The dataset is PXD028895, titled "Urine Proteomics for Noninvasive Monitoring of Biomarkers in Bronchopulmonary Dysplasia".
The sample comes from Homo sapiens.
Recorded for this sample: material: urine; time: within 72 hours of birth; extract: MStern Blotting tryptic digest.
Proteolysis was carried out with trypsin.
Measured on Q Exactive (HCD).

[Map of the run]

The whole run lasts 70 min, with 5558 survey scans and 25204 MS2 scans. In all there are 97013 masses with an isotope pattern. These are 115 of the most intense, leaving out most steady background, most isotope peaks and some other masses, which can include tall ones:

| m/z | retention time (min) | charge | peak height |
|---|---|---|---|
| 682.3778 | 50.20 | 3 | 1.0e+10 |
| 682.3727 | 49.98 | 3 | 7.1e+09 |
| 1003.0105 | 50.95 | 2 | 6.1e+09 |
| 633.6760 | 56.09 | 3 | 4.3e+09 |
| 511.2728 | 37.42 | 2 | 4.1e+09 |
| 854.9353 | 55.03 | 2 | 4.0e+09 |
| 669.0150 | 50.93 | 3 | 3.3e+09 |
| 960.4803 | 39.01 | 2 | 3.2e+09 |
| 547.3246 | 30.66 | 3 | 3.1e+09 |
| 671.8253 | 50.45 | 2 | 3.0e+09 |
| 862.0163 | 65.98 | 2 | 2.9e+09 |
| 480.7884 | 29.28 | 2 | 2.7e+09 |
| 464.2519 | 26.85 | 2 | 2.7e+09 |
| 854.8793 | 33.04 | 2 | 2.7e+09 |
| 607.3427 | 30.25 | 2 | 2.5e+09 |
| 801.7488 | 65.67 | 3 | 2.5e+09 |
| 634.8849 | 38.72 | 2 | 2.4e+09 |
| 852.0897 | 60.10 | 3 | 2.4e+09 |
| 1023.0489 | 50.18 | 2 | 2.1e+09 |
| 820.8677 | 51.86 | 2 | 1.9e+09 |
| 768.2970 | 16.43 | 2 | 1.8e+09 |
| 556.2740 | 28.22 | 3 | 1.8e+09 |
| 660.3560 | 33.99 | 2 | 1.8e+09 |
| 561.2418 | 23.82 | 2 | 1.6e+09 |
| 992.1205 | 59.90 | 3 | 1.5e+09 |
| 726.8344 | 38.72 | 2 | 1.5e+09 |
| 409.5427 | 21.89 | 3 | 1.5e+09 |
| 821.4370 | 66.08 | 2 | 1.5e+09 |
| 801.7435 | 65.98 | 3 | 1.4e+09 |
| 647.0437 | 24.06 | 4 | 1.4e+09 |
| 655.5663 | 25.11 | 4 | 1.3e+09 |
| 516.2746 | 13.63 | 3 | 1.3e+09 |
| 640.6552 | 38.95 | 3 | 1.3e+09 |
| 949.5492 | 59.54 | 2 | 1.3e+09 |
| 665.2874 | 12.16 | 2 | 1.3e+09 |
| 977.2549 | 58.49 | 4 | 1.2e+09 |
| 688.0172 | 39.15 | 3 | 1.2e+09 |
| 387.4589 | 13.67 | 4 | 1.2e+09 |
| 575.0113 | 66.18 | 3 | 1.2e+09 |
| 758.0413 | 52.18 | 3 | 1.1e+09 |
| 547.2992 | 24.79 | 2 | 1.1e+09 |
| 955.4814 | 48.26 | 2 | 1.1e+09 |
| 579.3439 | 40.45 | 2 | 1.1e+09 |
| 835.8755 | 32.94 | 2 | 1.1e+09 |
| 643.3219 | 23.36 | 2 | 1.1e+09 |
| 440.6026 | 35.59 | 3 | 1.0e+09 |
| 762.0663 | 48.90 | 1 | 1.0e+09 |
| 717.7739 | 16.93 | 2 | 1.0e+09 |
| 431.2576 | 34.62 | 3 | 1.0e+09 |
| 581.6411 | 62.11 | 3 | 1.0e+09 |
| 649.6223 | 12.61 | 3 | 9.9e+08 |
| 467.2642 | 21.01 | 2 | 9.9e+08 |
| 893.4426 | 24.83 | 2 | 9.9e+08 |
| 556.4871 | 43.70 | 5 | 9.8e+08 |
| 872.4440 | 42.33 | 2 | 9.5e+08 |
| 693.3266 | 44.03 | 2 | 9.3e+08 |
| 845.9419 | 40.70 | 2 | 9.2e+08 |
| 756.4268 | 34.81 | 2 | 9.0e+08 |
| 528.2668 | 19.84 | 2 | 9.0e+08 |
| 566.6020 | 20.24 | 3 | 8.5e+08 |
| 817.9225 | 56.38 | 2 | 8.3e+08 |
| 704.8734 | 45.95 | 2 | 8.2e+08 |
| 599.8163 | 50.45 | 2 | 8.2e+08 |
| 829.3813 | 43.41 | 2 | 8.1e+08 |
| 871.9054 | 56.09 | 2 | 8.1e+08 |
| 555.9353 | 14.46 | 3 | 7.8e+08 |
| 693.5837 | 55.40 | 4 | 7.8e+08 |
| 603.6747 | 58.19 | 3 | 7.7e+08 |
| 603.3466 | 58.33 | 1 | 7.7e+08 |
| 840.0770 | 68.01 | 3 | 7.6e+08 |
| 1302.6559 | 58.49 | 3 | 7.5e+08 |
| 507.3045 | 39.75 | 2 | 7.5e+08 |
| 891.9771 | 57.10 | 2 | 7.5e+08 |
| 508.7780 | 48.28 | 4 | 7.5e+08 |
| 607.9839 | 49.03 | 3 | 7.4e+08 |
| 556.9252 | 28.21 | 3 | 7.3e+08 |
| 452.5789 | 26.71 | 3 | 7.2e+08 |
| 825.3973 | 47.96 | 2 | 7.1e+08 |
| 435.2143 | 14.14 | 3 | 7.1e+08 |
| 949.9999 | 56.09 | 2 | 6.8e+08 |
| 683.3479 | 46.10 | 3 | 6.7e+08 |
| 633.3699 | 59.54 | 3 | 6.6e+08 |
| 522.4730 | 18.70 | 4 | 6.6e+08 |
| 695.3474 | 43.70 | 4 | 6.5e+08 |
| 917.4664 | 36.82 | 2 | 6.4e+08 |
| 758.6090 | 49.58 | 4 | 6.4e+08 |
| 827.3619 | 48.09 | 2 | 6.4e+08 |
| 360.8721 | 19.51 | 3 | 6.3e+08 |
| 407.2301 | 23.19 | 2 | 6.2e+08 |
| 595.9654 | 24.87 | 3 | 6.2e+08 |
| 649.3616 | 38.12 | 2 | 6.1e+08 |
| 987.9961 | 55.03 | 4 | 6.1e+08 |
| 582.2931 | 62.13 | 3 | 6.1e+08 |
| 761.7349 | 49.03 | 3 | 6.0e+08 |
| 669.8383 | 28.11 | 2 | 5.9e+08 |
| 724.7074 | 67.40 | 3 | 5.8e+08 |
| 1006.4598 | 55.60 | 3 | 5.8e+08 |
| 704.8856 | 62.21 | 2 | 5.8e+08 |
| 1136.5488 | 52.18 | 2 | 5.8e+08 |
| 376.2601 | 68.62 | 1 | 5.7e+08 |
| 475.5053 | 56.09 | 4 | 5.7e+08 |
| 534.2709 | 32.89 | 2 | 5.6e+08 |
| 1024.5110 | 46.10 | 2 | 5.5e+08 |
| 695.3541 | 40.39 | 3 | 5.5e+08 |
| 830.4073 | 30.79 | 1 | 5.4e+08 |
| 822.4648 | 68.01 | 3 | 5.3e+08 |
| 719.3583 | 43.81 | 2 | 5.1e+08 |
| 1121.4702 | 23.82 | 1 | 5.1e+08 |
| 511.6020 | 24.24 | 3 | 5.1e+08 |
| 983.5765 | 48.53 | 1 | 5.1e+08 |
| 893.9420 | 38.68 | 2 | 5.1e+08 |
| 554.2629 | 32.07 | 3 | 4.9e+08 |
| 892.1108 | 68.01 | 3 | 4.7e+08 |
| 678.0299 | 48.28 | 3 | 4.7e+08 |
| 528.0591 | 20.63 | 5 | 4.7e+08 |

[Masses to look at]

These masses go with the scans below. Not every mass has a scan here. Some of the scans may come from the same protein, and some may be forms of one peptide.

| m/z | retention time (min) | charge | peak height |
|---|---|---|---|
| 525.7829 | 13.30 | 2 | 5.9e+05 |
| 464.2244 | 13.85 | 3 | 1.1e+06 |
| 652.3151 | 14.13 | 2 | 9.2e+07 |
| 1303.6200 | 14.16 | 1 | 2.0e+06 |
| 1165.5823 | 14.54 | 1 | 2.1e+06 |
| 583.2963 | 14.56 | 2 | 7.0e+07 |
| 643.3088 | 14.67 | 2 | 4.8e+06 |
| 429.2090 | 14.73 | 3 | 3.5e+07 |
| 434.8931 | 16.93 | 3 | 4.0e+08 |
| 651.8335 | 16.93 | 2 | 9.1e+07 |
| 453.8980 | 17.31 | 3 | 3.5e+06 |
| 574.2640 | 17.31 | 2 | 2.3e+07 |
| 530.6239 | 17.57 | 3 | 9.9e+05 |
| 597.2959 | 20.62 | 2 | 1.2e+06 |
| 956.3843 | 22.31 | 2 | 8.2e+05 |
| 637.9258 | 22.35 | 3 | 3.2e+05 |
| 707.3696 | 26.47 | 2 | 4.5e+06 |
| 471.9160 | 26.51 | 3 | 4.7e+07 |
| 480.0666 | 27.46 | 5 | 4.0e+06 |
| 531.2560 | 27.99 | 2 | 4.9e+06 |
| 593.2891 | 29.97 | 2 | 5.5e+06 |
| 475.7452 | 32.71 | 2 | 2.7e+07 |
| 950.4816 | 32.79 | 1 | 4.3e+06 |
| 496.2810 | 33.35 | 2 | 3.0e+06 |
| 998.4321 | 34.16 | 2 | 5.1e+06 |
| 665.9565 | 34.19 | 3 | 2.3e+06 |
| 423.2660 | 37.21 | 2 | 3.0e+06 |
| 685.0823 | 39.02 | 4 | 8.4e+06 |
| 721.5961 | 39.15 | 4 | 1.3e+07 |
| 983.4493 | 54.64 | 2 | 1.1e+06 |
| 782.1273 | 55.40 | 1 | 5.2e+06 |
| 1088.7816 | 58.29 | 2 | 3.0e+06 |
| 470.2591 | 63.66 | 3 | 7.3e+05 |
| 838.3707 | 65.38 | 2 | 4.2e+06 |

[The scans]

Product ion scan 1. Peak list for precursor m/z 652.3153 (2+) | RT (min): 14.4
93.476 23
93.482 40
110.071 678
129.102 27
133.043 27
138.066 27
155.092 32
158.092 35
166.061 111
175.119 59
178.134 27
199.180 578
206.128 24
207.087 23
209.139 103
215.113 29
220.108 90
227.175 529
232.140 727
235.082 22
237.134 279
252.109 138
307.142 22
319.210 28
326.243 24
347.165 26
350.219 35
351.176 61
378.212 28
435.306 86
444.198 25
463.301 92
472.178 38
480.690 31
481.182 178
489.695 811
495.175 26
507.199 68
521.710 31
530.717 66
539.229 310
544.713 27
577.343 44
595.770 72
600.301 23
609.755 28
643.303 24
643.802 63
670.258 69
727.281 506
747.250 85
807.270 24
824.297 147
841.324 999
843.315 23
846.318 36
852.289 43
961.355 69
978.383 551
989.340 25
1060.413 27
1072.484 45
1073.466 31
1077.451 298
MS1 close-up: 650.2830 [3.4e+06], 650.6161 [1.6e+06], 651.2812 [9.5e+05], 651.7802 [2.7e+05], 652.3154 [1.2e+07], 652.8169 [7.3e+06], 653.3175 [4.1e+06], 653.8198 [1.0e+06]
Peptide call: LIVHNGYC(+57.02)DGR (confidence 0.99)
Protein: Retinol-binding protein 4 (RBP4, P02753)
Labelled peaks: 175.119 [y_1 +R] | 232.140 [y_2 +G] | 347.165 [y_3 +D] | 507.199 [y_4 +C(+57.02)] | 670.258 [y_5 +Y] | 727.281 [y_6 +G] | 841.324 [y_7 +N] | 978.383 [y_8 +H] | 489.695 [y_8(2+)] | 1077.451 [y_9 +V] | 539.229 [y_9(2+)] | 595.770 [y_10(2+) +I] | 227.175 [b_2 +LI] | 326.243 [b_3 +V] | 463.301 [b_4 +H] | 577.343 [b_5 +N] | 1072.484 [b_9] | 158.092 [y_1-NH3] | 215.113 [y_2-NH3] | 824.297 [y_7-NH3] | 961.355 [y_8-NH3] | 480.690 [y_8-H2O(2+)] | 481.182 [y_8-NH3(2+)] | 530.717 [y_9-NH3(2+)] | 199.180 [a_2] | 435.306 [a_4] | 643.303 [precursor-H2O(2+)] | 643.802 [precursor-NH3(2+)] | 209.139 [VH-CO internal] | 237.134 [VH internal] | 252.109 [HN internal] | 350.219 [IVH internal] | 351.176 [VHN internal] | 110.071 [imm H] | 133.043 [imm C(cam)]

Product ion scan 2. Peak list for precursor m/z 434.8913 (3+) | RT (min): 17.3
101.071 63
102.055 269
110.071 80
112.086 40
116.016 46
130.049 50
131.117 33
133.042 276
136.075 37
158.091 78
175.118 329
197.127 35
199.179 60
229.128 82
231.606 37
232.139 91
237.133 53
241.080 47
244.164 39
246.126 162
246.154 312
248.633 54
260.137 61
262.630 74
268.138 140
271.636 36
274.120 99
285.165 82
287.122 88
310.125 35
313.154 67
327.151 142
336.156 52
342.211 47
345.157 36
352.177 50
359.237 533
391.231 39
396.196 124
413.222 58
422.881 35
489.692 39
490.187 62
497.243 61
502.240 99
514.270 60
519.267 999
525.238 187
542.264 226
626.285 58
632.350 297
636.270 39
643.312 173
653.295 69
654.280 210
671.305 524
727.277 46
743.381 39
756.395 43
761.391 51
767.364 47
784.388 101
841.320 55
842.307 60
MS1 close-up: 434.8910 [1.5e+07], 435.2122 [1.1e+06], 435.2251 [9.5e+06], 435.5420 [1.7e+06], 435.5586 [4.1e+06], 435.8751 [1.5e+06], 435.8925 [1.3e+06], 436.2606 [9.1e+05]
Peptide call: QRQEELC(+57.02)LAR (confidence 0.99)
Protein: Retinol-binding protein 4 (RBP4, P02753)
Labelled peaks: 175.118 [y_1 +R] | 246.154 [y_2 +A] | 359.237 [y_3 +L] | 519.267 [y_4 +C(+57.02)] | 260.137 [y_4(2+)] | 632.350 [y_5 +L] | 761.391 [y_6 +E] | 285.165 [b_2 +QR] | 413.222 [b_3 +Q] | 542.264 [b_4 +E] | 271.636 [b_4(2+)] | 671.305 [b_5 +E] | 336.156 [b_5(2+)] | 784.388 [b_6 +L] | 158.091 [y_1-NH3] | 229.128 [y_2-NH3] | 342.211 [y_3-NH3] | 502.240 [y_4-NH3] | 743.381 [y_6-H2O] | 268.138 [b_2-NH3] | 396.196 [b_3-NH3] | 525.238 [b_4-NH3] | 262.630 [b_4-H2O(2+)] | 653.295 [b_5-H2O] | 654.280 [b_5-NH3] | 327.151 [b_5-H2O(2+)] | 767.364 [b_6-NH3] | 101.071 [a_1] | 514.270 [a_4] | 643.312 [a_5] | 756.395 [a_6] | 246.126 [LC(+57.02)-CO internal] | 274.120 [LC(+57.02) internal] | 345.157 [C(+57.02)LA internal] | 102.055 [imm E] | 112.086 [imm R-NH3] | 133.042 [imm C(cam)]

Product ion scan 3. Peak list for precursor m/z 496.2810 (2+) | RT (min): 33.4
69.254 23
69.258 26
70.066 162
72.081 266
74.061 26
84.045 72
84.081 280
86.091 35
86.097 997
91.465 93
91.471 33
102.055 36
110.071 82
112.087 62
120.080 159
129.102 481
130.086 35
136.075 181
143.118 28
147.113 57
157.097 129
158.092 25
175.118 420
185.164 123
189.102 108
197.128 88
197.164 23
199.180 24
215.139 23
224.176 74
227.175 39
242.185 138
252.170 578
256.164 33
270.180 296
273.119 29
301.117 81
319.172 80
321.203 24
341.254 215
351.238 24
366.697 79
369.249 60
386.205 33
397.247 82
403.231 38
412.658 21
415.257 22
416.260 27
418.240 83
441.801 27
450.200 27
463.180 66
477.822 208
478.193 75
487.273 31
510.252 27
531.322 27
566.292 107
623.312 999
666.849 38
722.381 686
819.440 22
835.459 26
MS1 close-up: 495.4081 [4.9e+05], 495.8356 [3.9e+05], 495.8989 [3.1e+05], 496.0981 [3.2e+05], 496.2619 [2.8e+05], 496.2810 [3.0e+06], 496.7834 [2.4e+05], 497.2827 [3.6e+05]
Peptide call: (+27.99)-KLVGYLDR (confidence 0.65); alternatively K(+27.99)LVGYLDR (confidence 0.20); alternatively something unlisted (confidence 0.15)
Protein: Prosaposin (PSAP, P07602)
Labelled peaks (top candidate): 175.118 [y_1 +R] | 403.231 [y_3 +LD] | 566.292 [y_4 +Y] | 623.312 [y_5 +G] | 722.381 [y_6 +V] | 835.459 [y_7 +L] | 418.240 [y_7(2+)] | 157.097 [b_1 +(+27.99)-K] | 270.180 [b_2 +L] | 369.249 [b_3 +V] | 158.092 [y_1-NH3] | 273.119 [y_2-NH3] | 386.205 [y_3-NH3] | 252.170 [b_2-H2O] | 351.238 [b_3-H2O] | 129.102 [a_1] | 242.185 [a_2] | 341.254 [a_3] | 487.273 [precursor-H2O(2+)] | 72.081 [imm V] | 84.081 [imm K-NH3] | 86.097 [imm L/I] | 112.087 [imm R-NH3] | 136.075 [imm Y]

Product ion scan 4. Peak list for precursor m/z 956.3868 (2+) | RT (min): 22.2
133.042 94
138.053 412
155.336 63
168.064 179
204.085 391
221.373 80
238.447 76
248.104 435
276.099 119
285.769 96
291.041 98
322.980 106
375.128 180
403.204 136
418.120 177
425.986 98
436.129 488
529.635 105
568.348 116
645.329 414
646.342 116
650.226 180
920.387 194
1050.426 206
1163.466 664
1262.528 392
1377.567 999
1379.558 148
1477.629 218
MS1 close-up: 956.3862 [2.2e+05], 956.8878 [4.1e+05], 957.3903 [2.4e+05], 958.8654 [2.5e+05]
Peptide call: (+43.01)-MTC(+57.02)VDVNEC(+57.02)DELNNR (confidence 0.85); alternatively something unlisted (confidence 0.15)
Protein: Latent-transforming growth factor beta-binding protein 1 (LTBP1, Q14766)
Labelled peaks: 403.204 [y_3 +NNR] | 645.329 [y_5 +EL] | 920.387 [y_7 +C(+57.02)D] | 1163.466 [y_9 +NE] | 1262.528 [y_10 +V] | 1377.567 [y_11 +D] | 276.099 [b_2 +(+43.01)-MT] | 436.129 [b_3 +C(+57.02)] | 650.226 [b_5 +VD] | 418.120 [b_3-H2O] | 248.104 [a_2] | 133.042 [imm C(cam)]

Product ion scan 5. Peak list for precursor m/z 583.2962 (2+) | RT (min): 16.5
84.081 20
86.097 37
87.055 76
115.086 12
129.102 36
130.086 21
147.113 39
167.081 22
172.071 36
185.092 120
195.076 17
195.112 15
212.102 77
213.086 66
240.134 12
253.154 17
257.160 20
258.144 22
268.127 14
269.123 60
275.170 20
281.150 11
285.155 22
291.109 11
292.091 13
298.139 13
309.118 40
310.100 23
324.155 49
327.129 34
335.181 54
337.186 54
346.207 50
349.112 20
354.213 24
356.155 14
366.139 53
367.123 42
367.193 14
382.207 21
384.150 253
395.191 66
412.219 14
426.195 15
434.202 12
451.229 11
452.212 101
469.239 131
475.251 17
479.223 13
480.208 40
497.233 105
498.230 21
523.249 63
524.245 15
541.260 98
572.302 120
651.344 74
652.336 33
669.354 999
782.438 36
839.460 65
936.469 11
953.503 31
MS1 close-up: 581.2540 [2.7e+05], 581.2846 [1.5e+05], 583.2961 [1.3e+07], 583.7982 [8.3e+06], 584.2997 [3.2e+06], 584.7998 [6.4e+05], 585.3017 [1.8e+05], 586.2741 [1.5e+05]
Peptide call: DPNGLPPEAQK (confidence 0.99)
Protein: Retinol-binding protein 4 (RBP4, P02753)
Labelled peaks: 147.113 [y_1 +K] | 275.170 [y_2 +Q] | 346.207 [y_3 +A] | 475.251 [y_4 +E] | 572.302 [y_5 +P] | 669.354 [y_6 +P] | 335.181 [y_6(2+)] | 782.438 [y_7 +L] | 839.460 [y_8 +G] | 953.503 [y_9 +N] | 213.086 [b_2 +DP] | 327.129 [b_3 +N] | 384.150 [b_4 +G] | 497.233 [b_5 +L] | 129.102 [y_1-H2O] | 130.086 [y_1-NH3] | 257.160 [y_2-H2O] | 258.144 [y_2-NH3] | 651.344 [y_6-H2O] | 936.469 [y_9-NH3] | 195.076 [b_2-H2O] | 309.118 [b_3-H2O] | 310.100 [b_3-NH3] | 366.139 [b_4-H2O] | 367.123 [b_4-NH3] | 479.223 [b_5-H2O] | 480.208 [b_5-NH3] | 185.092 [a_2] | 356.155 [a_4] | 469.239 [a_5] | 172.071 [NG internal] | 195.112 [PP internal] | 212.102 [PN internal] | 269.123 [PNG internal] | 285.155 [NGL internal] | 298.139 [PEA internal] | 324.155 [PPE internal] | 382.207 [PNGL internal] | 395.191 [PPEA internal] | 426.195 [PEAQ internal] | 523.249 [PPEAQ internal] | 84.081 [imm K-NH3] | 86.097 [imm L/I] | 87.055 [imm N]

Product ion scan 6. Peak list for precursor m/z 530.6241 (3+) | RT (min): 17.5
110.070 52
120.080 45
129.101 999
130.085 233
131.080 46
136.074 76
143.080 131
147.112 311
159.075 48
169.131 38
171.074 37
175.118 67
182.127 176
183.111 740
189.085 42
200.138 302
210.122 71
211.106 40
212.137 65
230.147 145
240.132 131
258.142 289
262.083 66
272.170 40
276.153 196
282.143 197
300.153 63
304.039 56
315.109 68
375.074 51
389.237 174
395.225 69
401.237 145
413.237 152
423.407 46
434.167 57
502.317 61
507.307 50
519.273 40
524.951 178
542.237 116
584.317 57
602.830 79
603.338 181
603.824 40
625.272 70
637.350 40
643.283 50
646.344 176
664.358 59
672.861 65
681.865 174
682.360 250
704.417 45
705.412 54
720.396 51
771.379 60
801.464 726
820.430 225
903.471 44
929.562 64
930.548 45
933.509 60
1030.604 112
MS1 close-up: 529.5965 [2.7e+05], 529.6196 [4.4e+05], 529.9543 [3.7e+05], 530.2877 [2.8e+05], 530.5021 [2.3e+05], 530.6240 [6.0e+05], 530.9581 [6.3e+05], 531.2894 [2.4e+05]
Peptide call: no reliable match

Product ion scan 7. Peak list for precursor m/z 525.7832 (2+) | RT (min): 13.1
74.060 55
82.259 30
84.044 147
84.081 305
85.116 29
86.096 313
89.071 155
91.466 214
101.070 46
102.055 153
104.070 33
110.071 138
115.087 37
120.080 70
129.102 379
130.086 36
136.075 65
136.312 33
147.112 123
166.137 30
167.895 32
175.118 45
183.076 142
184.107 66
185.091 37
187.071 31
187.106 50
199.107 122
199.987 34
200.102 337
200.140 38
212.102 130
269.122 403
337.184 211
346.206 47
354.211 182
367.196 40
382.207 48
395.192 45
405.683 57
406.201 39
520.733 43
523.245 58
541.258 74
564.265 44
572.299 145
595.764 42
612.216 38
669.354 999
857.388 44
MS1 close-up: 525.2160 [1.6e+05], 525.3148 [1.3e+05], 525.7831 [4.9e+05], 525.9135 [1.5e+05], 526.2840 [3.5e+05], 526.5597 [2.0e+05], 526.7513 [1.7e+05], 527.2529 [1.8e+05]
Compared with scan 5, this peptide measures about 115.03 Da lighter. Recurring here: that scan's y_1, y_3, y_5 and y_6. Moved by the same mass: that scan's b_3 to 212.102 (b_2 here), b_4 to 269.122 (b_3 here), b_5 to 382.207 (b_4 here).
Peptide call: PNGLPPEAQK (confidence 0.99)
Protein: Retinol-binding protein 4 (RBP4, P02753)
Labelled peaks: 147.112 [y_1 +K] | 346.206 [y_3 +AQ] | 572.299 [y_5 +PE] | 669.354 [y_6 +P] | 212.102 [b_2 +PN] | 269.122 [b_3 +G] | 382.207 [b_4 +L] | 129.102 [y_1-H2O] | 130.086 [y_1-NH3] | 184.107 [a_2] | 354.211 [a_4] | 395.192 [PPEA internal] | 523.245 [PPEAQ internal] | 84.044 [imm E-H2O] | 84.081 [imm K-NH3] | 86.096 [imm L/I] | 101.070 [imm Q] | 102.055 [imm E]

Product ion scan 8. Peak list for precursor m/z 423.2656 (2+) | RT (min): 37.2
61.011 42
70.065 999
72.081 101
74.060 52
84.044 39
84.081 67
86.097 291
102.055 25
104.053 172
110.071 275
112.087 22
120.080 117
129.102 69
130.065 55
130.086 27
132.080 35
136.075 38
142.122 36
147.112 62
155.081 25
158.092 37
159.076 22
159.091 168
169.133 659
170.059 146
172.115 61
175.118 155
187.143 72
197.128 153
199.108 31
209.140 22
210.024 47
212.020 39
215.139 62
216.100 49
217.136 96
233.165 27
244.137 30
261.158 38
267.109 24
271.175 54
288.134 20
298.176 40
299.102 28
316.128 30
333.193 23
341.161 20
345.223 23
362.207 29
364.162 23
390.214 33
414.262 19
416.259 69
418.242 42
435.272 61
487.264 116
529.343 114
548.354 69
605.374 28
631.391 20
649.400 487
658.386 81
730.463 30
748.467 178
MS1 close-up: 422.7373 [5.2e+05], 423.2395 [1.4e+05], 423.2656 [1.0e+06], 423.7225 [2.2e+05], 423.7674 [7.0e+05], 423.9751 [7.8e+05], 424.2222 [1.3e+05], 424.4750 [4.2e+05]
Peptide call: PVTIFLR (confidence 0.98)
Protein: V-set and immunoglobulin domain-containing protein 4 (VSIG4, Q9Y279)
Labelled peaks: 175.118 [y_1 +R] | 435.272 [y_3 +FL] | 548.354 [y_4 +I] | 649.400 [y_5 +T] | 748.467 [y_6 +V] | 197.128 [b_2 +PV] | 298.176 [b_3 +T] | 158.092 [y_1-NH3] | 271.175 [y_2-NH3] | 418.242 [y_3-NH3] | 631.391 [y_5-H2O] | 730.463 [y_6-H2O] | 169.133 [a_2] | 414.262 [precursor-H2O(2+)] | 187.143 [TI-CO internal] | 215.139 [TI internal] | 233.165 [IF-CO internal] | 261.158 [IF internal] | 362.207 [TIF internal] | 70.065 [imm P] | 72.081 [imm V] | 74.060 [imm T] | 86.097 [imm L/I] | 112.087 [imm R-NH3] | 120.080 [imm F]

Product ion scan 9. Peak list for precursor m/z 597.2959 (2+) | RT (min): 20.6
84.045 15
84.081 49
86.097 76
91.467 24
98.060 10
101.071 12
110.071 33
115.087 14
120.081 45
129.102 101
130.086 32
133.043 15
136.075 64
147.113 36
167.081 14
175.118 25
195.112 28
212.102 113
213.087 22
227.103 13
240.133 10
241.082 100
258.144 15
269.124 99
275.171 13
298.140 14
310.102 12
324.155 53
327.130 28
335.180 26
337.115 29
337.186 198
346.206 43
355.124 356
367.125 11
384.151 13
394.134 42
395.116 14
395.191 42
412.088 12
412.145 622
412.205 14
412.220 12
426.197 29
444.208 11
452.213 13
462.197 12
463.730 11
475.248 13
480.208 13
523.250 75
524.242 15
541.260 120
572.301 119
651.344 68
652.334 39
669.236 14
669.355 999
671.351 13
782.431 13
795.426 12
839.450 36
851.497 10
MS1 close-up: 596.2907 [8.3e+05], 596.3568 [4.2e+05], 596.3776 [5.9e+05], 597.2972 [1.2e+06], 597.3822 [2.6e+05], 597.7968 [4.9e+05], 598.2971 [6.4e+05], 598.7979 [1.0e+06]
Compared with scan 5, this peptide measures about 28.00 Da heavier. Recurring here: scan 5's y_2, y_3, y_4, y_5, y_6, y_6(2+), y_7 and y_8. Moved by the same mass: that scan's b_2 to 241.082, b_3 to 355.124, b_4 to 412.145.
Peptide call: (+27.99)-DPNGLPPEAQK (confidence 0.90)
Protein: Retinol-binding protein 4 (RBP4, P02753)
Labelled peaks: 147.113 [y_1 +K] | 275.171 [y_2 +Q] | 346.206 [y_3 +A] | 475.248 [y_4 +E] | 572.301 [y_5 +P] | 669.355 [y_6 +P] | 335.180 [y_6(2+)] | 782.431 [y_7 +L] | 839.450 [y_8 +G] | 241.082 [b_2 +(+27.99)-DP] | 355.124 [b_3 +N] | 412.145 [b_4 +G] | 129.102 [y_1-H2O] | 130.086 [y_1-NH3] | 258.144 [y_2-NH3] | 651.344 [y_6-H2O] | 652.334 [y_6-NH3] | 337.115 [b_3-H2O] | 394.134 [b_4-H2O] | 395.116 [b_4-NH3] | 213.087 [a_2] | 327.130 [a_3] | 384.151 [a_4] | 195.112 [PP internal] | 212.102 [PN internal] | 227.103 [PE internal] | 269.124 [PNG internal] | 298.140 [PEA internal] | 324.155 [PPE internal] | 395.191 [PPEA internal] | 426.197 [PEAQ internal] | 523.250 [PPEAQ internal] | 84.045 [imm E-H2O] | 84.081 [imm K-NH3] | 86.097 [imm L/I] | 101.071 [imm Q]

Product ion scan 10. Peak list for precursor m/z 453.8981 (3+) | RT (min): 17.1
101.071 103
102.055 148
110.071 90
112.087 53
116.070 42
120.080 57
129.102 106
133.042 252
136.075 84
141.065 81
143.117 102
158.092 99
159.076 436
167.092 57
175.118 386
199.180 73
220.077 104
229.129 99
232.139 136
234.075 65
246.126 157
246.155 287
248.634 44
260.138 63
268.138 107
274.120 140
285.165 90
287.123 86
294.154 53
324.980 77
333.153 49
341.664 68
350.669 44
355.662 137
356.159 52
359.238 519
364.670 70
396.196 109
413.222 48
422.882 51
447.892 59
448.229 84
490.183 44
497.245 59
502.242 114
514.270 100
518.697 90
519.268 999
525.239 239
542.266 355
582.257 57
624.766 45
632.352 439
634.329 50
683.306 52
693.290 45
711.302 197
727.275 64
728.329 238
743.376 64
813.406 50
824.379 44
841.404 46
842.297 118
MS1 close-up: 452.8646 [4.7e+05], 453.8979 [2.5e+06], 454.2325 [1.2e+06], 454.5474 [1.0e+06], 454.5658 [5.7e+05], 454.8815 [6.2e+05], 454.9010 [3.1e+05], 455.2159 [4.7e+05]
Compared with scan 2, the neutral mass is about 57.02 Da heavier. Recurring here: scan 2's b_3, b_4, y_1, y_2, y_3, y_4, y_4(2+) and y_5. Moved by the same mass, divided by the ion's charge: scan 2's b_5 to 728.329, b_5(2+) to 364.670, b_6 to 841.404.
Peptide call: QRQEE(+57.02)LC(+57.02)LAR (confidence 0.85); alternatively something unlisted (confidence 0.15)
Protein: Retinol-binding protein 4 (RBP4, P02753)
Labelled peaks: 175.118 [y_1 +R] | 246.155 [y_2 +A] | 359.238 [y_3 +L] | 519.268 [y_4 +C(+57.02)] | 260.138 [y_4(2+)] | 632.352 [y_5 +L] | 285.165 [b_2 +QR] | 413.222 [b_3 +Q] | 542.266 [b_4 +E] | 728.329 [b_5 +E(+57.02)] | 364.670 [b_5(2+)] | 841.404 [b_6 +L] | 158.092 [y_1-NH3] | 229.129 [y_2-NH3] | 502.242 [y_4-NH3] | 268.138 [b_2-NH3] | 396.196 [b_3-NH3] | 525.239 [b_4-NH3] | 711.302 [b_5-NH3] | 355.662 [b_5-H2O(2+)] | 824.379 [b_6-NH3] | 101.071 [a_1] | 514.270 [a_4] | 447.892 [precursor-H2O(3+)] | 246.126 [LC(+57.02)-CO internal] | 274.120 [LC(+57.02) internal] | 102.055 [imm E] | 112.087 [imm R-NH3] | 133.042 [imm C(cam)] | 448.229 [precursor-H2O(3+) isotope]

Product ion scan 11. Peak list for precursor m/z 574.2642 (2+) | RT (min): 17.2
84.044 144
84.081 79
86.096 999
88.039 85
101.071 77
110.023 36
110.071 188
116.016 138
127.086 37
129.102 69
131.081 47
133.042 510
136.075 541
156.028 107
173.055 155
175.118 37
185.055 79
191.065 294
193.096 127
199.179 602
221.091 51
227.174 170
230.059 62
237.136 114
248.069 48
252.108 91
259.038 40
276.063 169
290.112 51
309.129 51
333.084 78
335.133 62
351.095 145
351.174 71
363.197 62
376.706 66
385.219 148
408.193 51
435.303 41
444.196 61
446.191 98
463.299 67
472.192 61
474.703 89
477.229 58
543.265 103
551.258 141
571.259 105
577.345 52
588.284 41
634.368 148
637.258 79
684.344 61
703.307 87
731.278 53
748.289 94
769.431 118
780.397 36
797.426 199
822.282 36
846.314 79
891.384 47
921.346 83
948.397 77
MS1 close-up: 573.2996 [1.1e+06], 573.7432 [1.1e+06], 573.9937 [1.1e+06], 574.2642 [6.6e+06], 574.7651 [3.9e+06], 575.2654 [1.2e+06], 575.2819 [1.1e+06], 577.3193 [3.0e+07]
Against scan 1, the neutral mass is about 156.10 Da lighter. Shared peaks include that scan's b_2, b_4 and b_5. Shifted by that mass: that scan's y_3 to 191.065 (y_2 here), y_4 to 351.095 (y_3 here), y_8 to 822.282 (y_7 here), y_9 to 921.346 (y_8 here).
Peptide call: LIVHNGYC(+57.02)DG (confidence 0.99)
Protein: Retinol-binding protein 4 (RBP4, P02753)
Labelled peaks: 191.065 [y_2 +DG] | 351.095 [y_3 +C(+57.02)] | 822.282 [y_7] | 921.346 [y_8 +V] | 227.174 [b_2 +LI] | 463.299 [b_4 +VH] | 577.345 [b_5 +N] | 634.368 [b_6 +G] | 797.426 [b_7 +Y] | 173.055 [y_2-H2O] | 333.084 [y_3-H2O] | 780.397 [b_7-NH3] | 199.179 [a_2] | 435.303 [a_4] | 769.431 [a_7] | 193.096 [GY-CO internal] | 221.091 [GY internal] | 248.069 [C(+57.02)D-CO internal] | 252.108 [HN internal] | 276.063 [C(+57.02)D internal] | 309.129 [HNG internal] | 335.133 [NGY internal] | 351.174 [VHN internal] | 472.192 [HNGY internal] | 86.096 [imm L/I] | 88.039 [imm D] | 110.071 [imm H] | 133.042 [imm C(cam)] | 136.075 [imm Y]

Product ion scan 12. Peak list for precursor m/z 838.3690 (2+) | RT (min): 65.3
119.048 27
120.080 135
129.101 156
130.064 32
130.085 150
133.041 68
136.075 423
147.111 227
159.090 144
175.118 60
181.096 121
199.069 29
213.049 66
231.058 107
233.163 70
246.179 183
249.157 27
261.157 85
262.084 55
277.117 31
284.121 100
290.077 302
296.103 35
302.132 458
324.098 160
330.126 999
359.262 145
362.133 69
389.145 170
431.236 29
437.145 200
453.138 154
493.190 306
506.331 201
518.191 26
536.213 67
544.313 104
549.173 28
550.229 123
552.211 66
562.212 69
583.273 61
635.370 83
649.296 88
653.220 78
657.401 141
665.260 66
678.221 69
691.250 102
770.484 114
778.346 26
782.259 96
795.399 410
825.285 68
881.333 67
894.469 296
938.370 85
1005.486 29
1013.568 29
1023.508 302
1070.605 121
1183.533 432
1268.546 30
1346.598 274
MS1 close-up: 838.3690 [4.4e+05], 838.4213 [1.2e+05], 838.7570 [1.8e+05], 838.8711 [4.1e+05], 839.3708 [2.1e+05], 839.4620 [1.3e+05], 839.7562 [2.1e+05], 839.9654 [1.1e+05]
Peptide call: (+27.99)-SDVYC(+57.02)EVC(+57.02)EFLVK (confidence 0.85); alternatively something unlisted (confidence 0.15)
Protein: Prosaposin (PSAP, P07602)
Labelled peaks: 147.111 [y_1 +K] | 246.179 [y_2 +V] | 359.262 [y_3 +L] | 506.331 [y_4 +F] | 635.370 [y_5 +E] | 795.399 [y_6 +C(+57.02)] | 894.469 [y_7 +V] | 1023.508 [y_8 +E] | 1183.533 [y_9 +C(+57.02)] | 1346.598 [y_10 +Y] | 231.058 [b_2 +(+27.99)-SD] | 330.126 [b_3 +V] | 493.190 [b_4 +Y] | 653.220 [b_5 +C(+57.02)] | 782.259 [b_6 +E] | 881.333 [b_7 +V] | 129.101 [y_1-H2O] | 130.085 [y_1-NH3] | 583.273 [y_9-H2O(2+)] | 213.049 [b_2-H2O] | 302.132 [a_3] | 233.163 [FL-CO internal] | 261.157 [FL internal] | 262.084 [C(+57.02)E-CO internal] | 277.117 [EF internal] | 290.077 [C(+57.02)E internal] | 296.103 [YC(+57.02)-CO internal] | 324.098 [YC(+57.02) internal] | 389.145 [C(+57.02)EV internal] | 437.145 [C(+57.02)EF internal] | 453.138 [YC(+57.02)E internal] | 518.191 [EVC(+57.02)E internal] | 536.213 [VC(+57.02)EF internal] | 549.173 [C(+57.02)EVC(+57.02) internal] | 550.229 [C(+57.02)EFL internal] | 552.211 [VYC(+57.02)E internal] | 120.080 [imm F] | 133.041 [imm C(cam)] | 136.075 [imm Y]

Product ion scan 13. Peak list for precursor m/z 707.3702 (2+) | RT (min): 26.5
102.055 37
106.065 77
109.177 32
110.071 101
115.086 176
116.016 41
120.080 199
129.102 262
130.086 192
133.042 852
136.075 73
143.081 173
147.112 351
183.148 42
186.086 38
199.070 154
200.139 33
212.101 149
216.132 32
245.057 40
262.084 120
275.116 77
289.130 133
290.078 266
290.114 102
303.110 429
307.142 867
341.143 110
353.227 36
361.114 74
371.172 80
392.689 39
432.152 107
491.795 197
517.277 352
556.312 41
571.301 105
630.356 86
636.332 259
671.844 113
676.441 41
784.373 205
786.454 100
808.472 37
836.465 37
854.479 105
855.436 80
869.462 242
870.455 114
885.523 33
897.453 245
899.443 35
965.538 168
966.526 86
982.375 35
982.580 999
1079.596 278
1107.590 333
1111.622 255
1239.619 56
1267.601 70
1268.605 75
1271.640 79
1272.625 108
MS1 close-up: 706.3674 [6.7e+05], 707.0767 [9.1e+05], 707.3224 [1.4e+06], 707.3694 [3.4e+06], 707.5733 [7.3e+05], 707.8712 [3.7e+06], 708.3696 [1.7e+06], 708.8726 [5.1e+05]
Peptide call: AAC(+57.02)EPVRIPLC(+57.02)K (confidence 0.99)
Protein: Secreted frizzled-related protein 3 (FRZB, Q92765)
Labelled peaks: 147.112 [y_1 +K] | 307.142 [y_2 +C(+57.02)] | 517.277 [y_4 +PL] | 630.356 [y_5 +I] | 786.454 [y_6 +R] | 885.523 [y_7 +V] | 982.580 [y_8 +P] | 491.795 [y_8(2+)] | 1111.622 [y_9 +E] | 556.312 [y_9(2+)] | 1271.640 [y_10 +C(+57.02)] | 636.332 [y_10(2+)] | 671.844 [y_11(2+) +A] | 143.081 [b_2 +AA] | 303.110 [b_3 +C(+57.02)] | 432.152 [b_4 +E] | 784.373 [b_7 +PVR] | 392.689 [b_7(2+)] | 897.453 [b_8 +I] | 1107.590 [b_10 +PL] | 129.102 [y_1-H2O] | 130.086 [y_1-NH3] | 289.130 [y_2-H2O] | 290.114 [y_2-NH3] | 115.086 [a_2] | 275.116 [a_3] | 869.462 [a_8] | 1079.596 [a_10] | 262.084 [C(+57.02)E-CO internal] | 290.078 [C(+57.02)E internal] | 353.227 [PVR internal] | 361.114 [AC(+57.02)E internal] | 371.172 [PLC(+57.02) internal] | 676.441 [PVRIPL internal] | 102.055 [imm E] | 133.042 [imm C(cam)]

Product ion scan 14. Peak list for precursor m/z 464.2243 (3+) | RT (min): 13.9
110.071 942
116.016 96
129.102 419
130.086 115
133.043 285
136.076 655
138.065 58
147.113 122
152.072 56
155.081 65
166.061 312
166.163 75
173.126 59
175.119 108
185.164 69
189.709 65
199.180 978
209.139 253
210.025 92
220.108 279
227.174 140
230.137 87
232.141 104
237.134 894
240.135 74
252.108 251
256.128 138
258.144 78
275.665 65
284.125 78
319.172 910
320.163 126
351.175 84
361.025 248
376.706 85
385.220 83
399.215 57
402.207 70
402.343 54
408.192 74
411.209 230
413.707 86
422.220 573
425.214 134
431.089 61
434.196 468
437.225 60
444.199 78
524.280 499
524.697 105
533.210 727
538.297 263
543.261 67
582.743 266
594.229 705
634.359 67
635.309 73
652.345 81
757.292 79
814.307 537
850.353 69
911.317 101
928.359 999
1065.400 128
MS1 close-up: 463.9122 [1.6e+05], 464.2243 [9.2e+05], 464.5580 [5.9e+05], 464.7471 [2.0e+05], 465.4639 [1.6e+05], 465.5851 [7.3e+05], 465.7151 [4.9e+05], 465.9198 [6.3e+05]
Against scan 1, the neutral mass is about 87.04 Da heavier. The peaks in common include scan 1's b_2. Moved by the same mass: that scan's y_2 to 319.172 (y_3 here), y_3 to 434.196 (y_4 here), y_4 to 594.229 (y_5 here), y_5 to 757.292 (y_6 here), y_6 to 814.307 (y_7 here).
Peptide call: LIVHNGYC(+57.02)DGRS (confidence 0.99)
Protein: Retinol-binding protein 4 (RBP4, P02753)
Labelled peaks: 319.172 [y_3 +GRS] | 434.196 [y_4 +D] | 594.229 [y_5 +C(+57.02)] | 757.292 [y_6 +Y] | 814.307 [y_7 +G] | 928.359 [y_8 +N] | 1065.400 [y_9 +H] | 533.210 [y_9(2+)] | 582.743 [y_10(2+) +V] | 227.174 [b_2 +LI] | 634.359 [b_6] | 399.215 [b_7(2+) +Y] | 911.317 [y_8-NH3] | 524.697 [y_9-NH3(2+)] | 199.180 [a_2] | 209.139 [VH-CO internal] | 237.134 [VH internal] | 252.108 [HN internal] | 351.175 [VHN internal] | 110.071 [imm H] | 133.043 [imm C(cam)] | 136.076 [imm Y]

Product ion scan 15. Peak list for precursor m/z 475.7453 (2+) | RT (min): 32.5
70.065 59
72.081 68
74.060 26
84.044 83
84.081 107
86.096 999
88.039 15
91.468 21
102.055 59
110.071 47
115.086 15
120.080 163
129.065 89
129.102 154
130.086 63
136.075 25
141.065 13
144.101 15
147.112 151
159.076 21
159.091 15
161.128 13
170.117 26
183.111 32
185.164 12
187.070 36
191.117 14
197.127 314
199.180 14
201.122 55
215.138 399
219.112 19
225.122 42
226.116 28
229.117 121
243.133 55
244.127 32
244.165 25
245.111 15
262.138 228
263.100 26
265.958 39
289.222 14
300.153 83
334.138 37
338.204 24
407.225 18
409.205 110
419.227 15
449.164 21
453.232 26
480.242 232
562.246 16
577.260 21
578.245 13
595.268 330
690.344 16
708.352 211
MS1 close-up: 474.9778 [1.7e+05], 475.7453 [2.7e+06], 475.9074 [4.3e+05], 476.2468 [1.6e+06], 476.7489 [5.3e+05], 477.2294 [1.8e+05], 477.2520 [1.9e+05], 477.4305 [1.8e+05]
Peptide call: EILDAFDK (confidence 0.99)
Protein: Prosaposin (PSAP, P07602)
Labelled peaks: 147.112 [y_1 +K] | 262.138 [y_2 +D] | 409.205 [y_3 +F] | 480.242 [y_4 +A] | 595.268 [y_5 +D] | 708.352 [y_6 +L] | 243.133 [b_2 +EI] | 129.102 [y_1-H2O] | 130.086 [y_1-NH3] | 244.127 [y_2-H2O] | 245.111 [y_2-NH3] | 577.260 [y_5-H2O] | 578.245 [y_5-NH3] | 690.344 [y_6-H2O] | 225.122 [b_2-H2O] | 338.204 [b_3-H2O] | 453.232 [b_4-H2O] | 102.055 [a_1] | 215.138 [a_2] | 159.076 [DA-CO internal] | 187.070 [DA internal] | 191.117 [AF-CO internal] | 201.122 [LD-CO internal] | 219.112 [AF internal] | 229.117 [LD internal] | 263.100 [FD internal] | 300.153 [LDA internal] | 334.138 [DAF internal] | 449.164 [DAFD internal] | 84.044 [imm E-H2O] | 84.081 [imm K-NH3] | 86.096 [imm L/I] | 88.039 [imm D] | 120.080 [imm F]

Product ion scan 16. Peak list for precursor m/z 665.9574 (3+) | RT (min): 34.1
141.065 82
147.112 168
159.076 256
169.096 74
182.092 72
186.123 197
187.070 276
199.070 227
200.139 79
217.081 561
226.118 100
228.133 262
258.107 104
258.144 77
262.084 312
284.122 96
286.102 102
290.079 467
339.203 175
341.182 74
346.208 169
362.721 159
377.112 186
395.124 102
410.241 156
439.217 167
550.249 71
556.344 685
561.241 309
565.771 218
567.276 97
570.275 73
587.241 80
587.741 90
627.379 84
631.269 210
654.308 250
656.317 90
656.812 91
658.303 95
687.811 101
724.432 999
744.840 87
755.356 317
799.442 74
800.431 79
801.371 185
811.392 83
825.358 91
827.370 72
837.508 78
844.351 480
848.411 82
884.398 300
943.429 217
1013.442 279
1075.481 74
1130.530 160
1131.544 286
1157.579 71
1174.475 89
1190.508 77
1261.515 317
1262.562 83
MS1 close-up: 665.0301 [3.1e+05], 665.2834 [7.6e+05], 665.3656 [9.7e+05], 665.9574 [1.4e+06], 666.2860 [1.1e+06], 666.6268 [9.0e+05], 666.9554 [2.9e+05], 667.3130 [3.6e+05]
Peptide call: GEMSRPGEVC(+57.02)SALNLC(+57.02)ES (confidence 0.99)
Protein: Prosaposin (PSAP, P07602)
Labelled peaks: 395.124 [y_3 +C(+57.02)ES] | 187.070 [b_2 +GE] | 561.241 [b_5 +MSR] | 658.303 [b_6 +P] | 844.351 [b_8 +GE] | 943.429 [b_9 +V] | 1190.508 [b_11 +C(+57.02)S] | 1261.515 [b_12 +A] | 631.269 [b_12(2+)] | 687.811 [b_13(2+) +L] | 744.840 [b_14(2+) +N] | 801.371 [b_15(2+) +L] | 217.081 [y_2-H2O] | 377.112 [y_3-H2O] | 587.241 [b_11-NH3(2+)] | 159.076 [a_2] | 284.122 [PGE internal] | 587.741 [b_11-NH3(2+) isotope]

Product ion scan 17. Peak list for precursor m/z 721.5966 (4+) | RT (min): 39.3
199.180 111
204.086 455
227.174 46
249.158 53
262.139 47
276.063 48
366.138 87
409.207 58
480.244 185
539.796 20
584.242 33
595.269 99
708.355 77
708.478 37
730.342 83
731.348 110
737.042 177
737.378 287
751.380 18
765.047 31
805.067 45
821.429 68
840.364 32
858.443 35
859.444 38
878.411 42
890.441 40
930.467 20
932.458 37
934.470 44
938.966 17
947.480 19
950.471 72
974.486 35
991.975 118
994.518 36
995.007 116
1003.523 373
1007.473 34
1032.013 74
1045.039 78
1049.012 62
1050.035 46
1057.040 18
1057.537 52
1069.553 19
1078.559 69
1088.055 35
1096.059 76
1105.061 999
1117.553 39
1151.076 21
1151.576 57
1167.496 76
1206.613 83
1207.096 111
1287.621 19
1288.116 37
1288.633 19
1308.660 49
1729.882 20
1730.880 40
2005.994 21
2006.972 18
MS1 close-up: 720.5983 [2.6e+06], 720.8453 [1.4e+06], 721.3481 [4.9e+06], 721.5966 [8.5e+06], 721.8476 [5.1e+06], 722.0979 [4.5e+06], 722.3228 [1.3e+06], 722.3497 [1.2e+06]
Peptide call: LIDNNKTEKEILDAFDK plus an N-glycan near 876 Da; its composition is open, taking the precursor as the M+1 isotope peak (confidence 0.90)
Protein: Prosaposin (PSAP, P07602)
Labelled peaks: 262.139 [y_2 +DK] | 409.207 [y_3 +F] | 480.244 [y_4 +A] | 595.269 [y_5 +D] | 708.355 [y_6 +L] | 821.429 [y_7 +I] | 950.471 [y_8 +E] | 1078.559 [y_9 +K] | 539.796 [y_9(2+)] | 1308.660 [y_11 +TE] | 890.441 [y_15(2+)] | 227.174 [b_2 +LI] | 930.467 [b_16(2+)] | 932.458 [y_8-H2O] | 199.180 [a_2] | 204.086 [ox HexNAc] | 366.138 [ox HexHexNAc] | 737.042 [Y1(3+)] | 1003.523 [Y0(2+)] | 1105.061 [Y1(2+)] | 1206.613 [Y2(2+)] | 1287.621 [Y3(2+)] | 737.378 [Y1(3+) isotope] | 1288.116 [Y3(2+) isotope]

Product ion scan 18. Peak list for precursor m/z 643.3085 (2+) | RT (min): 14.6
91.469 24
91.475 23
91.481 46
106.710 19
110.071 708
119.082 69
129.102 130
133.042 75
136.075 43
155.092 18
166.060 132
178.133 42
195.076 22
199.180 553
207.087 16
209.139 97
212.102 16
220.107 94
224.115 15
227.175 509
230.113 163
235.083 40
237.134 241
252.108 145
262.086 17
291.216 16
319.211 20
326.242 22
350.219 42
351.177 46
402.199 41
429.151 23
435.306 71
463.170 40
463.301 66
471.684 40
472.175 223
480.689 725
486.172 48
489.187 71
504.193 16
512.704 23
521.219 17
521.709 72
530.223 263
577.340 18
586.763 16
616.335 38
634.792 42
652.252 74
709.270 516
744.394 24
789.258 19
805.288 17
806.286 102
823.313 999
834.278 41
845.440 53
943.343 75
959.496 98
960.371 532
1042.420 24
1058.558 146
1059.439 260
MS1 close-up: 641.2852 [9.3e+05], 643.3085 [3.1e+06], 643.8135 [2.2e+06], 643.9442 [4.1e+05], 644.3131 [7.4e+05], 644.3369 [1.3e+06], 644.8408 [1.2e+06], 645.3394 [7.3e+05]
Against scan 1, this peptide measures about 18.01 Da lighter. Recurring here: scan 1's b_2, b_3, b_4 and b_5. Moved by the same mass: that scan's y_4 to 489.187, y_5 to 652.252, y_6 to 709.270, y_7 to 823.313, y_8 to 960.371.
Peptide call: LIVHNGYC(+57.02)D(-18.01)GR (confidence 0.85); alternatively something unlisted (confidence 0.15)
Protein: Retinol-binding protein 4 (RBP4, P02753)
Labelled peaks: 489.187 [y_4] | 652.252 [y_5 +Y] | 709.270 [y_6 +G] | 823.313 [y_7 +N] | 960.371 [y_8 +H] | 480.689 [y_8(2+)] | 1059.439 [y_9 +V] | 530.223 [y_9(2+)] | 586.763 [y_10(2+) +I] | 227.175 [b_2 +LI] | 326.242 [b_3 +V] | 463.301 [b_4 +H] | 577.340 [b_5 +N] | 806.286 [y_7-NH3] | 943.343 [y_8-NH3] | 471.684 [y_8-H2O(2+)] | 472.175 [y_8-NH3(2+)] | 1042.420 [y_9-NH3] | 521.219 [y_9-H2O(2+)] | 521.709 [y_9-NH3(2+)] | 199.180 [a_2] | 435.306 [a_4] | 634.792 [precursor-NH3(2+)] | 209.139 [VH-CO internal] | 224.115 [HN-CO internal] | 237.134 [VH internal] | 252.108 [HN internal] | 350.219 [IVH internal] | 351.177 [VHN internal] | 110.071 [imm H] | 133.042 [imm C(cam)] | 136.075 [imm Y]

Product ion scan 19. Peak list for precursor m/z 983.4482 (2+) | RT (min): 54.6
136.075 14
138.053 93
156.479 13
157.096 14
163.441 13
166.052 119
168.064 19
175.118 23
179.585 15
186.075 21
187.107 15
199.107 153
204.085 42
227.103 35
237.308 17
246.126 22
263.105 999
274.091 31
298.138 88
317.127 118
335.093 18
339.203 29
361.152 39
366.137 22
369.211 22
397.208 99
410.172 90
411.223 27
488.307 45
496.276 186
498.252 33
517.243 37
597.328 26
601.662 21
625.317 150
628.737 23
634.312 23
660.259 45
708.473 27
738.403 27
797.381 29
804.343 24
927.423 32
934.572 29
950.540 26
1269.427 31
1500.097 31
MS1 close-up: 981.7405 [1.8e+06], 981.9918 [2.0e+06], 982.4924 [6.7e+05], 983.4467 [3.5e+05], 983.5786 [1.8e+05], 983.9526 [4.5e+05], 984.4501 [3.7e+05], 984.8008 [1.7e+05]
Peptide call: GVC(+57.02)ISPEAIVTADGADFPM(+15.99) (confidence 0.50); alternatively GVC(+57.02)ISPEAIVTADGADFP(+15.99)M (confidence 0.15); alternatively something unlisted (confidence 0.35)
Protein: Secreted frizzled-related protein 3 (FRZB, Q92765), if the peptide is right
Labelled peaks (top candidate): 166.052 [y_1 +M(+15.99)] | 263.105 [y_2 +P] | 410.172 [y_3 +F] | 157.096 [b_2 +GV] | 317.127 [b_3 +C(+57.02)] | 517.243 [b_5 +IS] | 199.107 [y_2-CH4SO] | 227.103 [PE internal] | 298.138 [PEA internal] | 361.152 [C(+57.02)IS internal] | 411.223 [PEAI internal]

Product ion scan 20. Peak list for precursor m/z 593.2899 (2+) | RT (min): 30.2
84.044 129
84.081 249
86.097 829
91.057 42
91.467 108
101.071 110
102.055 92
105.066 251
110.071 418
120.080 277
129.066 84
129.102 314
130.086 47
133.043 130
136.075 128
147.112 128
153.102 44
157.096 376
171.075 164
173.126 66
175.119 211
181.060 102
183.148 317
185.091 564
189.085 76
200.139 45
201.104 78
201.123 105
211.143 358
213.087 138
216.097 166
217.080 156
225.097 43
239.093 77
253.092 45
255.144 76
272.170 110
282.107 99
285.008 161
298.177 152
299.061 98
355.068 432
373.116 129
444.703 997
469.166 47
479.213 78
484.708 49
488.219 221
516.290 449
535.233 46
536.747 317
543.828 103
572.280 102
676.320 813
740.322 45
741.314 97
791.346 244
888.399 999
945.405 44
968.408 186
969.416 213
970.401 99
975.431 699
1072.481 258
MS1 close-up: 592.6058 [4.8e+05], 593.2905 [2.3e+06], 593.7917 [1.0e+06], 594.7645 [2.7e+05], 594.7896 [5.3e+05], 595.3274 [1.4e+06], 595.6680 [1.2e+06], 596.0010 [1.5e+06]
Peptide call: LPSPDC(+57.02)PFPR (confidence 0.99)
Protein: CCN family member 2 (CCN2, P29279)
Labelled peaks: 175.119 [y_1 +R] | 272.170 [y_2 +P] | 516.290 [y_4 +PF] | 676.320 [y_5 +C(+57.02)] | 791.346 [y_6 +D] | 888.399 [y_7 +P] | 444.703 [y_7(2+)] | 975.431 [y_8 +S] | 488.219 [y_8(2+)] | 1072.481 [y_9 +P] | 536.747 [y_9(2+)] | 211.143 [b_2 +LP] | 298.177 [b_3 +S] | 255.144 [y_2-NH3] | 479.213 [y_8-H2O(2+)] | 183.148 [a_2] | 157.096 [PS-CO internal] | 185.091 [PS internal] | 213.087 [PD internal] | 373.116 [PDC(+57.02) internal] | 86.097 [imm L/I] | 120.080 [imm F] | 133.043 [imm C(cam)]

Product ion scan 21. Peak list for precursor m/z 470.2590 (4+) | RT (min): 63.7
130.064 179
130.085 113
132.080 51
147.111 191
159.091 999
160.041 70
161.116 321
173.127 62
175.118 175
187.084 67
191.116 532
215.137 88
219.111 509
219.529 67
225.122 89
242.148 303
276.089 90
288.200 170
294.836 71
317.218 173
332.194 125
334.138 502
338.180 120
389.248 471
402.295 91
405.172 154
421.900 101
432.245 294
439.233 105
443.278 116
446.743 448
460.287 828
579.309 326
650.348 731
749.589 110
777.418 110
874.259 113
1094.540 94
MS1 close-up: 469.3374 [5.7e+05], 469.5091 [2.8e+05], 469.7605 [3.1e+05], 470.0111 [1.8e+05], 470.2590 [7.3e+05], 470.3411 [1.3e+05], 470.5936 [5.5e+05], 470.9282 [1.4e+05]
Peptide call: no reliable match

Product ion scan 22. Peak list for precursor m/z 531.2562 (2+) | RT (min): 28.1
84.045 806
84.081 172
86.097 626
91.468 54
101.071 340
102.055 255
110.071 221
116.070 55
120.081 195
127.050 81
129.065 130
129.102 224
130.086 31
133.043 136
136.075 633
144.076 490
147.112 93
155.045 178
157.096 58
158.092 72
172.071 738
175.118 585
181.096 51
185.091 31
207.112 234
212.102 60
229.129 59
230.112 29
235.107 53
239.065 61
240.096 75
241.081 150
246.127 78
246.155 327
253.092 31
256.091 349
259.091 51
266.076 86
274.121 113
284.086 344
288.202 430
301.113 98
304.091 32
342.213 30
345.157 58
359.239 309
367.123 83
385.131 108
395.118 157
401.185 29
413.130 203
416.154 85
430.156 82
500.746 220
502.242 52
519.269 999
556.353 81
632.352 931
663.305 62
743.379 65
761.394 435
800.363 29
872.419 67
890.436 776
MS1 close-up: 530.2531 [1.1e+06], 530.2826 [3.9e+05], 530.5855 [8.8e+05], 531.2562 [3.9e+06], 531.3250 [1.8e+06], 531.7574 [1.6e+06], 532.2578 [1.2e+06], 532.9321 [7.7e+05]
Relative to scan 2, this peptide measures about 241.15 Da lighter. Recurring here: scan 2's y_1, y_2, y_3, y_4, y_5 and y_6. Shifted by that mass: scan 2's b_3 to 172.071 (b_1 here), b_4 to 301.113 (b_2 here), b_5 to 430.156 (b_3 here).
Peptide call: (+43.01)-QEELC(+57.02)LAR (confidence 0.80); alternatively something unlisted (confidence 0.20)
Protein: Retinol-binding protein 4 (RBP4, P02753), if the peptide is right
Labelled peaks: 175.118 [y_1 +R] | 246.155 [y_2 +A] | 359.239 [y_3 +L] | 519.269 [y_4 +C(+57.02)] | 632.352 [y_5 +L] | 761.394 [y_6 +E] | 890.436 [y_7 +E] | 172.071 [b_1 +(+43.01)-Q] | 301.113 [b_2 +E] | 430.156 [b_3 +E] | 158.092 [y_1-NH3] | 229.129 [y_2-NH3] | 342.213 [y_3-NH3] | 502.242 [y_4-NH3] | 743.379 [y_6-H2O] | 872.419 [y_7-H2O] | 284.086 [b_2-NH3] | 413.130 [b_3-NH3] | 144.076 [a_1] | 241.081 [EE-H2O internal] | 246.127 [LC(+57.02)-CO internal] | 259.091 [EE internal] | 274.121 [LC(+57.02) internal] | 345.157 [C(+57.02)LA internal] | 84.045 [imm E-H2O] | 86.097 [imm L/I] | 101.071 [imm Q] | 102.055 [imm E] | 133.043 [imm C(cam)]

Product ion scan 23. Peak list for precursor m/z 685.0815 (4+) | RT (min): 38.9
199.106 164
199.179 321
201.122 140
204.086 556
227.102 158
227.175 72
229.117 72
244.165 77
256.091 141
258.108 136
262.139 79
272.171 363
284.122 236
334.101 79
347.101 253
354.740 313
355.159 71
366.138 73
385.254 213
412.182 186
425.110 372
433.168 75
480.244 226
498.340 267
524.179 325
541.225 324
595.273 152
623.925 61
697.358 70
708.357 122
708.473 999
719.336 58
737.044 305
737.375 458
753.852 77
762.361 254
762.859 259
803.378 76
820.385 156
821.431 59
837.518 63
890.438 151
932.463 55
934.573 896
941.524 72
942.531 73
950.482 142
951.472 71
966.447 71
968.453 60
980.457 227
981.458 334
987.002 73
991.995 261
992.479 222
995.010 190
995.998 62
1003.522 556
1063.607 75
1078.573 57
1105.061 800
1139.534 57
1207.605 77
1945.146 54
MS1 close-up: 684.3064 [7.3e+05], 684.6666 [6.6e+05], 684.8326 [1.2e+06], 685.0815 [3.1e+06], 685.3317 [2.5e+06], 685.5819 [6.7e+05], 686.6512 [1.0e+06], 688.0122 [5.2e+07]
Peptide call: LIDNN(+730.26)KTEKEILDAFDK picked at isotope +1 (confidence 0.90)
Protein: Prosaposin (PSAP, P07602)
Labelled peaks: 262.139 [y_2 +DK] | 480.244 [y_4 +AF] | 595.273 [y_5 +D] | 708.357 [y_6 +L] | 821.431 [y_7 +I] | 950.482 [y_8 +E] | 1078.573 [y_9 +K] | 1207.605 [y_10 +E] | 890.438 [y_15(2+)] | 227.175 [b_2 +LI] | 932.463 [y_8-H2O] | 199.179 [a_2] | 204.086 [ox HexNAc] | 366.138 [ox HexHexNAc] | 737.044 [Y1(3+)] | 1003.522 [Y0(2+)] | 1105.061 [Y1(2+)] | 737.375 [Y1(3+) isotope]

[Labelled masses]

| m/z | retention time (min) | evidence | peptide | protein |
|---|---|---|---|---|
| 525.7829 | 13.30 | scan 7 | PNGLPPEAQK | RBP4 |
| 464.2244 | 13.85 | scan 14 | LIVHNGYC(+57.02)DGRS | RBP4 |
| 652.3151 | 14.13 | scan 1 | LIVHNGYC(+57.02)DGR | RBP4 |
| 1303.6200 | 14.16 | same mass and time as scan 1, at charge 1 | LIVHNGYC(+57.02)DGR | RBP4 |
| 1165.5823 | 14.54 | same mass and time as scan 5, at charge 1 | DPNGLPPEAQK | RBP4 |
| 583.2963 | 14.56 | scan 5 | DPNGLPPEAQK | RBP4 |
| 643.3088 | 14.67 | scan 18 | LIVHNGYC(+57.02)D(-18.01)GR | RBP4 |
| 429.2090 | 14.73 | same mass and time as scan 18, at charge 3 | LIVHNGYC(+57.02)D(-18.01)GR | RBP4 |
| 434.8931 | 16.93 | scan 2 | QRQEELC(+57.02)LAR | RBP4 |
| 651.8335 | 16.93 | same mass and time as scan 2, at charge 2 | QRQEELC(+57.02)LAR | RBP4 |
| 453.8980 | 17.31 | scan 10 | QRQEE(+57.02)LC(+57.02)LAR | RBP4 |
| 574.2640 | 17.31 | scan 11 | LIVHNGYC(+57.02)DG | RBP4 |
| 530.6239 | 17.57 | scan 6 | unlabelled | - |
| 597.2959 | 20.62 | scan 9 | (+27.99)-DPNGLPPEAQK | RBP4 |
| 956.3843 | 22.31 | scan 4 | (+43.01)-MTC(+57.02)VDVNEC(+57.02)DELNNR | LTBP1 |
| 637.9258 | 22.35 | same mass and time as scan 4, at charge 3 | (+43.01)-MTC(+57.02)VDVNEC(+57.02)DELNNR | LTBP1 |
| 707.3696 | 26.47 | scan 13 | AAC(+57.02)EPVRIPLC(+57.02)K | FRZB |
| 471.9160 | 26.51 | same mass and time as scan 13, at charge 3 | AAC(+57.02)EPVRIPLC(+57.02)K | FRZB |
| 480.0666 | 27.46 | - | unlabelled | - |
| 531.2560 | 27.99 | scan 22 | (+43.01)-QEELC(+57.02)LAR (uncertain) | RBP4, if the peptide is right |
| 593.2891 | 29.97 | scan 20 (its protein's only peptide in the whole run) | LPSPDC(+57.02)PFPR | CCN2 (rests on one peptide) |
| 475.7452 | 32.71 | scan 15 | EILDAFDK | PSAP |
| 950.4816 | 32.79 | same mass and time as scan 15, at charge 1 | EILDAFDK | PSAP |
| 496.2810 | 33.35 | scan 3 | (+27.99)-KLVGYLDR (site uncertain) | PSAP |
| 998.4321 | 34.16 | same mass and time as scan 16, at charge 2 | GEMSRPGEVC(+57.02)SALNLC(+57.02)ES | PSAP |
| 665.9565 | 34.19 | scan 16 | GEMSRPGEVC(+57.02)SALNLC(+57.02)ES | PSAP |
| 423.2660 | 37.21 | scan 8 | PVTIFLR | VSIG4 |
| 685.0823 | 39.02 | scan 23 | LIDNN(+730.26)KTEKEILDAFDK picked at isotope +1 | PSAP |
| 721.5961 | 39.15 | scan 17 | LIDNNKTEKEILDAFDK, glycosylated (about 876 Da of glycan, composition uncertain), taking the precursor as the M+1 isotope peak | PSAP |
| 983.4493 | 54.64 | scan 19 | GVC(+57.02)ISPEAIVTADGADFPM(+15.99) (uncertain) | FRZB, if the peptide is right |
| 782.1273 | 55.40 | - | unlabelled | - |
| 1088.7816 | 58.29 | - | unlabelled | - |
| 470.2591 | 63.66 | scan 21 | unlabelled | - |
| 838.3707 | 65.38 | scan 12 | (+27.99)-SDVYC(+57.02)EVC(+57.02)EFLVK | PSAP |

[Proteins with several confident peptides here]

- Scans 1, 2, 5, 7, 9, 10, 11, 14 and 18: 6 peptides of Retinol-binding protein 4 (RBP4, P02753). These scans cover residues 158-168, 172-181 and 185-196 of its 201 residues. Scan 22 may belong here too.
- Scans 3, 12, 15, 16, 17 and 23: 5 peptides of Prosaposin (PSAP, P07602). These scans cover residues 123-140, 311-323, 328-344 and 414-421 of its 524 residues.